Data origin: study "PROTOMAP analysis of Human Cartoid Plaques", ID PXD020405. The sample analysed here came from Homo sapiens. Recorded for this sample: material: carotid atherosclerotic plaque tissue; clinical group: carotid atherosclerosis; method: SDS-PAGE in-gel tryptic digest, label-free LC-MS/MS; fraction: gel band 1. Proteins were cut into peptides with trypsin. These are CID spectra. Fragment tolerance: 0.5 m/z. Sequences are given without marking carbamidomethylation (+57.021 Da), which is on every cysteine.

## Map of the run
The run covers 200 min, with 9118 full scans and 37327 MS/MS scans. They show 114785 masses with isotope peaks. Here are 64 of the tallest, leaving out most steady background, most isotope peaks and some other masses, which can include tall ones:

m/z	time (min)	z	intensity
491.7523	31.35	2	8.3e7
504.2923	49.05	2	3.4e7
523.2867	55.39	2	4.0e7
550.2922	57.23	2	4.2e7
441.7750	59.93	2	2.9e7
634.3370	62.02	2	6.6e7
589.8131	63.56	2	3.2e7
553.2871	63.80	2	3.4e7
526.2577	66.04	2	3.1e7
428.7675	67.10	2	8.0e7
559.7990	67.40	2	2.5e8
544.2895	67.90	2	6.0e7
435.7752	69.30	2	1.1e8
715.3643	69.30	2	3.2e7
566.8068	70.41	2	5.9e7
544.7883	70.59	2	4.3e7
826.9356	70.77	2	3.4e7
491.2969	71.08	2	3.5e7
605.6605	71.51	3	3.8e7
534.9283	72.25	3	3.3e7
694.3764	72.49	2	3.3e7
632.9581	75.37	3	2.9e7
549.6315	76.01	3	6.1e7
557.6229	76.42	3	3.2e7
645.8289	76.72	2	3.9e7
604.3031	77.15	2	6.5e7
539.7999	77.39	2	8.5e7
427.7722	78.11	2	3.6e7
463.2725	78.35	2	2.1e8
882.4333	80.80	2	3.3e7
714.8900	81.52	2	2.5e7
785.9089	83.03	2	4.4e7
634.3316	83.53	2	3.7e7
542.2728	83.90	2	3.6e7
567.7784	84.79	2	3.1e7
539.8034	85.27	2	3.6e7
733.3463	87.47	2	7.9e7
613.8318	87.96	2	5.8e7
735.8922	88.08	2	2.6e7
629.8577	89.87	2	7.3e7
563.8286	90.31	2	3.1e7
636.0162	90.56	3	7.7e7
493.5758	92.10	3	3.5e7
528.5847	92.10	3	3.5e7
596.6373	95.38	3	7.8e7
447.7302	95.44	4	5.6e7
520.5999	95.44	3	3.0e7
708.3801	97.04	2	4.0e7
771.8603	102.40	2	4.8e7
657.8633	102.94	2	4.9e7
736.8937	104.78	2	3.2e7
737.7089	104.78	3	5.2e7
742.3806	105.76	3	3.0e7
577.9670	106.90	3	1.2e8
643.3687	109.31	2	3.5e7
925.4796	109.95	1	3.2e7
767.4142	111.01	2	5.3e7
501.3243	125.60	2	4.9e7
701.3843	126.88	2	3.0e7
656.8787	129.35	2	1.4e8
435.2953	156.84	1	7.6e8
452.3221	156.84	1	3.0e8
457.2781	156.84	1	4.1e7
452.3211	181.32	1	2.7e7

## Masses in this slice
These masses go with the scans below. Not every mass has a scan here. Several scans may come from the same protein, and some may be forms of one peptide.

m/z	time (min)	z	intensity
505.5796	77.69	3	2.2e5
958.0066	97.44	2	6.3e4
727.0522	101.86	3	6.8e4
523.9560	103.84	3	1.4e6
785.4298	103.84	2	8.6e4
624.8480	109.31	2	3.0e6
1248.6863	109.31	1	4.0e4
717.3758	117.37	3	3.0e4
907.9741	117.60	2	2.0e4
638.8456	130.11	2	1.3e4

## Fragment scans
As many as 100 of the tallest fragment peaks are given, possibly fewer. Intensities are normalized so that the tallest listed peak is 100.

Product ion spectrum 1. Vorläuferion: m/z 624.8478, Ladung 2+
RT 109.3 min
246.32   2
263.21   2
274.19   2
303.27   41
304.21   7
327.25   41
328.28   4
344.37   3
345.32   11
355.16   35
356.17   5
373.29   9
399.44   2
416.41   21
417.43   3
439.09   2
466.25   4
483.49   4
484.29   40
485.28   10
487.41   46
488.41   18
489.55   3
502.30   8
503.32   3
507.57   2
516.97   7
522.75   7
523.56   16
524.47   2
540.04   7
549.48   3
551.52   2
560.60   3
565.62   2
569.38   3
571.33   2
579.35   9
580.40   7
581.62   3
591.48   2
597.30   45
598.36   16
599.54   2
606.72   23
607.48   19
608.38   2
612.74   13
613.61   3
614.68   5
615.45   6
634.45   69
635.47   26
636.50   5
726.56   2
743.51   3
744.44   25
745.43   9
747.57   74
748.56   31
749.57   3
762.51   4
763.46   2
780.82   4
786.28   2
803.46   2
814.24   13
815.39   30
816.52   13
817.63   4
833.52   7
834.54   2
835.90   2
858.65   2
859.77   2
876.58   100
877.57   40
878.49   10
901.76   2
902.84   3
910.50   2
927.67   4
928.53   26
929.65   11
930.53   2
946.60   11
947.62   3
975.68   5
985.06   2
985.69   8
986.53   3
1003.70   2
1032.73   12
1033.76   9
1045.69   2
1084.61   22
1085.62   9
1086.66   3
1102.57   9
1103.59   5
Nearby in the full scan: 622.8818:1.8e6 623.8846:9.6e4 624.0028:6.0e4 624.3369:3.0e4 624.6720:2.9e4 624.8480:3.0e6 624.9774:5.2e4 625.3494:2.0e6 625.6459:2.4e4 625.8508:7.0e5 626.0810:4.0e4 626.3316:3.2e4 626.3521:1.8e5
Proposed peptide: ESGVELFAIGVK
Est. probability: 99%
Not ruled out: none
From: Collagen alpha-1(XIV) chain (COL14A1, Q05707)
Fragment ions:
ion	m/z
b3	274.19
y3	303.27
a4	345.32
b4-H2O	355.16
b4-H2O M+1	356.17
b4	373.29
y4	416.41
y4 M+1	417.43
b5-H2O	484.29
b5-H2O M+1	485.28
y5	487.41
y5 M+1	488.41
b5	502.30
b5 M+1	503.32
b6-H2O	597.30
b6-H2O M+1	598.36
b6	615.45
y6	634.45
y6 M+1	635.47
b7-H2O	744.44
b7-H2O M+1	745.43
y7	747.57
y7 M+1	748.56
b7	762.51
b7 M+1	763.46
b8-H2O	815.39
b8-H2O M+1	816.52
b8	833.52
b8 M+1	834.54
y8-H2O	858.65
y8	876.58
y8 M+1	877.57
b9-H2O	928.53
b9-H2O M+1	929.65
b9	946.60
b9 M+1	947.62
y9	975.68
y10	1032.73
y10 M+1	1033.76
b11-H2O	1084.61
b11-H2O M+1	1085.62
b11	1102.57
b11 M+1	1103.59

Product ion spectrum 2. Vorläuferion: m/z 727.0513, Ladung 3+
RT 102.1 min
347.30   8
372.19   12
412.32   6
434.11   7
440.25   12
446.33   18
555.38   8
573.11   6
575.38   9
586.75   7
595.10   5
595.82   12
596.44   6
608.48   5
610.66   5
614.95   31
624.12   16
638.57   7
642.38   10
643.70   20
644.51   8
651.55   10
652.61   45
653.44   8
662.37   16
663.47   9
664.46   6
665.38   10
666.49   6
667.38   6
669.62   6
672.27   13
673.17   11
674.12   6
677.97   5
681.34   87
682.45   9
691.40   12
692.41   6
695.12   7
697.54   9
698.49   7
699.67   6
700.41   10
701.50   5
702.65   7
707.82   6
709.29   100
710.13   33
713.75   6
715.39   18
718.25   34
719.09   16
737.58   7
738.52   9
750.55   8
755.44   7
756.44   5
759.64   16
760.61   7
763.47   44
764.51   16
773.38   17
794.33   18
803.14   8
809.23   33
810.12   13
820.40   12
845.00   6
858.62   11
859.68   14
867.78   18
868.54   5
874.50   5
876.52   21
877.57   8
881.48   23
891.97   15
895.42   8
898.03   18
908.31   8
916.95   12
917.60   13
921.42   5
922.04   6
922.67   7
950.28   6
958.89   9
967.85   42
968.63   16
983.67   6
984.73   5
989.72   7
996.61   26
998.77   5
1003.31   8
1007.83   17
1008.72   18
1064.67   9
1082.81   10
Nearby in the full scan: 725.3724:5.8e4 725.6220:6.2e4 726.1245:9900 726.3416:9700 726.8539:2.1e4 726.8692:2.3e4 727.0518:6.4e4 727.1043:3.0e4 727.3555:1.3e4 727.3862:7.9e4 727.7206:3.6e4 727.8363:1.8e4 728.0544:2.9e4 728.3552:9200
Proposed peptide: unidentified

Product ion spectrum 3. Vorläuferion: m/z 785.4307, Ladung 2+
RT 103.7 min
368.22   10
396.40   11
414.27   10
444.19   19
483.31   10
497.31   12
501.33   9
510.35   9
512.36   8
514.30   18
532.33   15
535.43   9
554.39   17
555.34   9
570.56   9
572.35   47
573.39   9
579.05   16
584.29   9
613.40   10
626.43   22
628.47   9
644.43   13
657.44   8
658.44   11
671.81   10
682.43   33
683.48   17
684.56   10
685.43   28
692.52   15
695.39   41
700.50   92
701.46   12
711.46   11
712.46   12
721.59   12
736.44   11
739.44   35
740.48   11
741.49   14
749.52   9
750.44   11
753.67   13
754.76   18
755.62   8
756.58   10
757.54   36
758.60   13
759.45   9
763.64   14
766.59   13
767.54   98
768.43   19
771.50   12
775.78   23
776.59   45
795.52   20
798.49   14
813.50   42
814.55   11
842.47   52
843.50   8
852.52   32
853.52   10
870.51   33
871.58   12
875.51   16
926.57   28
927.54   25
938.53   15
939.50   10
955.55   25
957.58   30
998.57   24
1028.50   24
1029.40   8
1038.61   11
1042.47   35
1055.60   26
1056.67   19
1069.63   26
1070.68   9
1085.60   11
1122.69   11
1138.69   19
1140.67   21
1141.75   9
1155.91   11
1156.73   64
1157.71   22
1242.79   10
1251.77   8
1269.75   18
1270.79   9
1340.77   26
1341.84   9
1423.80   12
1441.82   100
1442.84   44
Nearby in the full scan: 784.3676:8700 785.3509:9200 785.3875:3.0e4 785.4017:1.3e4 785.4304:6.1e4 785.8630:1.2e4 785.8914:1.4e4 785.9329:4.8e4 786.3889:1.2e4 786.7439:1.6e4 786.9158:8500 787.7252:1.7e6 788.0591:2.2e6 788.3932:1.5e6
Proposed peptide: WQQQELIAELRR
Est. probability: 99%
Not ruled out: none
From: Formin-like protein 3 (FMNL3, Q8IVF7)
Fragment ions:
ion	m/z
b4-NH3	554.39
y4	573.39
y5-H2O	626.43
y10++	628.47
y5	644.43
b5-H2O	682.43
b5-H2O M+1	683.48
y11++	692.52
b5	700.50
b5 M+1	701.46
y6	757.54
y6 M+1	758.60
precursor-H2O++	776.59
b6-H2O	795.52
b6	813.50
b6 M+1	814.55
y7	870.51
y7 M+1	871.58
b7	926.57

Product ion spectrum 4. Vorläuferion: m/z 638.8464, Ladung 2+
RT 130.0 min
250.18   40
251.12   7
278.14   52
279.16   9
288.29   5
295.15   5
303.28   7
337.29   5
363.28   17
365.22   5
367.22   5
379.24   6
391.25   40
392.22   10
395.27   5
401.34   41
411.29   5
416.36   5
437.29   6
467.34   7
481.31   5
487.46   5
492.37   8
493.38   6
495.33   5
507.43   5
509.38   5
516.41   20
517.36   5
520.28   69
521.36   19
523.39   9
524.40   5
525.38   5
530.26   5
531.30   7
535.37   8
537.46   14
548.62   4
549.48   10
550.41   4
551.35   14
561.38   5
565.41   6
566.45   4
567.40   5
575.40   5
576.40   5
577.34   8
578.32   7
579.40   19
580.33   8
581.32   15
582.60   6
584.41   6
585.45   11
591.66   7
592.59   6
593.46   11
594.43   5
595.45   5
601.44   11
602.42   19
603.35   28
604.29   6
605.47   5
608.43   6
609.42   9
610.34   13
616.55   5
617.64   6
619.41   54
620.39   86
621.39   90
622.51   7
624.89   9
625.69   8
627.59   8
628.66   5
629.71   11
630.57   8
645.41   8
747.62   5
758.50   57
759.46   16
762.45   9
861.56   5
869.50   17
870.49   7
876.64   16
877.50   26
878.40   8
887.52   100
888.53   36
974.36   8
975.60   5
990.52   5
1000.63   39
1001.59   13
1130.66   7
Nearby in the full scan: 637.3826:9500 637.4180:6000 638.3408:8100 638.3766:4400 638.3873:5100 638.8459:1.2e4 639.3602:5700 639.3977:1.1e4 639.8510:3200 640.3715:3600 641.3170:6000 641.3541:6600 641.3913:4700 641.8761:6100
Proposed peptide: [+27.9949]-ESGVELFAIGVK
Est. probability: 25%
Not ruled out: none
From: Collagen alpha-1(XIV) chain (COL14A1, Q05707), if the peptide is right
Fragment ions:
ion	m/z
y3	303.28
b4	401.34
y4	416.36
y5	487.46
b5	530.26
precursor-H2O++	629.71
y7	747.62
b8	861.56
y8	876.64
b9	974.36
b11	1130.66

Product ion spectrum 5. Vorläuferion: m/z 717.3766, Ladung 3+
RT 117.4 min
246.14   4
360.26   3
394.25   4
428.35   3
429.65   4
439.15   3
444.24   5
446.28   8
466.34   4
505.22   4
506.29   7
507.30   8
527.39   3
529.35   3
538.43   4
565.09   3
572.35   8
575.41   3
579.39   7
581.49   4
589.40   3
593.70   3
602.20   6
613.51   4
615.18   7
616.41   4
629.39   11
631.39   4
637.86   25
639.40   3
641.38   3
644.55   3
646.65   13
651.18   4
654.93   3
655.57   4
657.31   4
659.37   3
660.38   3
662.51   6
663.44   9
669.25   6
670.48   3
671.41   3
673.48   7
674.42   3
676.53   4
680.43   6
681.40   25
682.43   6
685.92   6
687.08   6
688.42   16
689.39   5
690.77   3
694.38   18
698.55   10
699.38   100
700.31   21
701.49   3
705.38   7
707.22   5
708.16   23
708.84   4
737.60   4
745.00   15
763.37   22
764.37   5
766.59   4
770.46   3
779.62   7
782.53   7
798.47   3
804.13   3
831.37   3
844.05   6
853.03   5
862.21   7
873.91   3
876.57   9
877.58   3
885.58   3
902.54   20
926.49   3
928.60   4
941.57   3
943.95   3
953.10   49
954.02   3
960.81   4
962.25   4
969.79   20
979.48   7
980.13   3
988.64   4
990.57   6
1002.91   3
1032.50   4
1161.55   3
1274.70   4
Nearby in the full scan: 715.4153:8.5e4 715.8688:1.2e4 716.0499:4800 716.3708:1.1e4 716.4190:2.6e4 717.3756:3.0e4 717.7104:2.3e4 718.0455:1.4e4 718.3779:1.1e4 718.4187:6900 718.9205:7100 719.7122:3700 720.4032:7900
Proposed peptide: [+27.9949]-ASAHAITGPPTELITSEVTAR
Est. probability: 70%
Not ruled out: none
From: Collagen alpha-1(XIV) chain (COL14A1, Q05707), if the peptide is right
Fragment ions:
ion	m/z
y2	246.14
y4	446.28
b12-H2O++	572.35
y5	575.41
b6	579.39
b13++	637.86
b7	680.43
b14++	694.38
y13-H2O++	698.55
b15++	745.00
y7	763.37
y7 M+1	764.37
y8	876.57
y8 M+1	877.58
b18++	902.54
b19++	953.10
b11	1032.50
b12	1161.55
b13	1274.70

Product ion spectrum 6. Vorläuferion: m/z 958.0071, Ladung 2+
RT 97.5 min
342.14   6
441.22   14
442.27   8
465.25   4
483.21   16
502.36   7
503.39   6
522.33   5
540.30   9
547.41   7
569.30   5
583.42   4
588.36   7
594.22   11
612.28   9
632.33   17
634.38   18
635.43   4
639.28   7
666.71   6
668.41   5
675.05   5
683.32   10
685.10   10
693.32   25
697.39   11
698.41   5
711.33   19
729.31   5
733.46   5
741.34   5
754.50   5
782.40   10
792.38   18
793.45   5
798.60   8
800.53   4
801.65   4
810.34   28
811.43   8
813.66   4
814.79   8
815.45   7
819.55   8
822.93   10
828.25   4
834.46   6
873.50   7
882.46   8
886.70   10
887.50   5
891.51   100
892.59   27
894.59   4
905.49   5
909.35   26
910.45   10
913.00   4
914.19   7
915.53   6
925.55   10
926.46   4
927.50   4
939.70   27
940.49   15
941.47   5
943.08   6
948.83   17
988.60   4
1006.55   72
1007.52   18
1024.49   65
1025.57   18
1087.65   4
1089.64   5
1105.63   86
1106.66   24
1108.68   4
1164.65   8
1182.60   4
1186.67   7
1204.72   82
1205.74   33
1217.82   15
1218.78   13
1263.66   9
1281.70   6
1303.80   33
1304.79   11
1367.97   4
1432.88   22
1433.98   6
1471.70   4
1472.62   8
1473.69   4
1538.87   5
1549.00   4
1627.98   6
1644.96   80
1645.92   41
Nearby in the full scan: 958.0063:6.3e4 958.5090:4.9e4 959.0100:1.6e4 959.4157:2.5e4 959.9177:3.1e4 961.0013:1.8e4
Proposed peptide: [+27.9949]-GGKPDEVVVDGTVSSTVLK
Est. probability: 85%
Not ruled out: none
From: Collagen alpha-1(XIV) chain (COL14A1, Q05707)
Fragment ions:
ion	m/z
y3-NH3	342.14
b5-H2O	465.25
b5	483.21
y5	547.41
b6-H2O	594.22
b6	612.28
y6	634.38
y6 M+1	635.43
a7	683.32
b7-H2O	693.32
b7	711.33
y7	733.46
a8	782.40
b8-H2O	792.38
b8	810.34
b8 M+1	811.43
y16++	822.93
y8	834.46
y9-H2O	873.50
y9	891.51
y9 M+1	892.59
b9	909.35
b9 M+1	910.45
y18++	915.53
precursor-H2O++	948.83
y10-H2O	988.60
y10	1006.55
y10 M+1	1007.52
b10	1024.49
b10 M+1	1025.57
y11-H2O	1087.65
y11	1105.63
y11 M+1	1106.66
b12-H2O	1164.65
b12	1182.60
y12-H2O	1186.67
y12	1204.72
y12 M+1	1205.74
b13-H2O	1263.66
b13	1281.70
y13	1303.80
y13 M+1	1304.79
y14	1432.88
y14 M+1	1433.98
b16-H2O	1538.87
y16	1644.96
y16 M+1	1645.92

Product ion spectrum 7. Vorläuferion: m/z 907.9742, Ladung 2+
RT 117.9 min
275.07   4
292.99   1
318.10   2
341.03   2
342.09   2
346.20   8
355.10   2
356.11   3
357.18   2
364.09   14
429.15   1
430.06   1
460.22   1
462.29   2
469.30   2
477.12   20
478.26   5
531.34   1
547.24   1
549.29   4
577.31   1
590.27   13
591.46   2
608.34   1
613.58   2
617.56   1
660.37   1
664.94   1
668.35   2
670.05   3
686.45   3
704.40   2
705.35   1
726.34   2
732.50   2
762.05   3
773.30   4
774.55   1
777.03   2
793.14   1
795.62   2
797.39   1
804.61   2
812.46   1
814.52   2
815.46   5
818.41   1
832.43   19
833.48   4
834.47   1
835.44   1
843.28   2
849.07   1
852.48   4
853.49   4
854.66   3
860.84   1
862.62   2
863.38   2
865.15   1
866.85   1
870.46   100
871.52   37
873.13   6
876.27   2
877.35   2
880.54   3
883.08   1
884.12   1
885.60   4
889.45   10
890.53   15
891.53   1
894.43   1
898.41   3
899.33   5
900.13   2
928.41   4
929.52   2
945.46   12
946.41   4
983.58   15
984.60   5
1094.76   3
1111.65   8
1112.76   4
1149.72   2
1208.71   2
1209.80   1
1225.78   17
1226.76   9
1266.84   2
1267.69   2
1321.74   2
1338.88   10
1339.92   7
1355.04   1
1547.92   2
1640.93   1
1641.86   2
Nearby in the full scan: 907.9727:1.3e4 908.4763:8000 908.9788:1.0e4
Proposed peptide: [+27.9949]-YTAILNQIPSHSSSIR
Est. probability: 90%
Not ruled out: none
From: Collagen alpha-1(XIV) chain (COL14A1, Q05707)
Fragment ions:
ion	m/z
b2-H2O	275.07
b3-H2O	346.20
b3	364.09
y4	462.29
b4	477.12
b4 M+1	478.26
y5	549.29
b5	590.27
b5 M+1	591.46
y12++	670.05
y13++	726.34
y14++	762.05
y7	773.30
b7-H2O	814.52
b7-NH3	815.46
b7	832.43
b7 M+1	833.48
y8-H2O	852.48
y8	870.46
y8 M+1	871.52
b8-NH3	928.41
b8-NH3 M+1	929.52
b8	945.46
b8 M+1	946.41
y9	983.58
y9 M+1	984.60
y11-NH3	1208.71
y11-NH3 M+1	1209.80
y11	1225.78
y11 M+1	1226.76
b11	1266.84
b11 M+1	1267.69
y12	1338.88
y12 M+1	1339.92

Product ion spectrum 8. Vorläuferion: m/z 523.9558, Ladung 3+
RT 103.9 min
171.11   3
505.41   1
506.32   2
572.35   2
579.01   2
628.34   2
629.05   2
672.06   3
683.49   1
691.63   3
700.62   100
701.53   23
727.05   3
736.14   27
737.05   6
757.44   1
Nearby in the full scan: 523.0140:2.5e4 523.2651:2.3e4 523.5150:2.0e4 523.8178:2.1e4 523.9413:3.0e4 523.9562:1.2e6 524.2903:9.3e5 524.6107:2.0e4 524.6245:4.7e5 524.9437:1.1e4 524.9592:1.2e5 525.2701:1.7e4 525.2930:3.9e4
The same neutral mass as scan 3, in a different charge state and at about the same time. The peaks in common include scan 3's b5, y6 and y10++.
Proposed peptide: WQQQELIAELRR
Est. probability: 90%
Not ruled out: none
From: Formin-like protein 3 (FMNL3, Q8IVF7)
Fragment ions:
ion	m/z
y10++	628.34
b5	700.62
b5 M+1	701.53
y6	757.44

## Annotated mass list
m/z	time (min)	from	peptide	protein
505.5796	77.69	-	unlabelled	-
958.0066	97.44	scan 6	[+27.9949]-GGKPDEVVVDGTVSSTVLK	COL14A1
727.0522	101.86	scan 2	unlabelled	-
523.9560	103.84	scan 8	WQQQELIAELRR	FMNL3
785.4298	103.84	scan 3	WQQQELIAELRR	FMNL3
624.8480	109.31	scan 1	ESGVELFAIGVK	COL14A1
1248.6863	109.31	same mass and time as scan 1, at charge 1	ESGVELFAIGVK	COL14A1
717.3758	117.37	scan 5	[+27.9949]-ASAHAITGPPTELITSEVTAR (uncertain)	COL14A1, if the peptide is right
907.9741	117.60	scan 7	[+27.9949]-YTAILNQIPSHSSSIR	COL14A1
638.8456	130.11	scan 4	[+27.9949]-ESGVELFAIGVK (only a guess)	COL14A1, if the peptide is right

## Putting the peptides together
- Scans 1, 6 and 7: 3 peptides of Collagen alpha-1(XIV) chain (COL14A1, Q05707). These scans cover residues 284-295, 392-410 and 1635-1650 of its 1796 residues. Scans 4 and 5 may belong here too.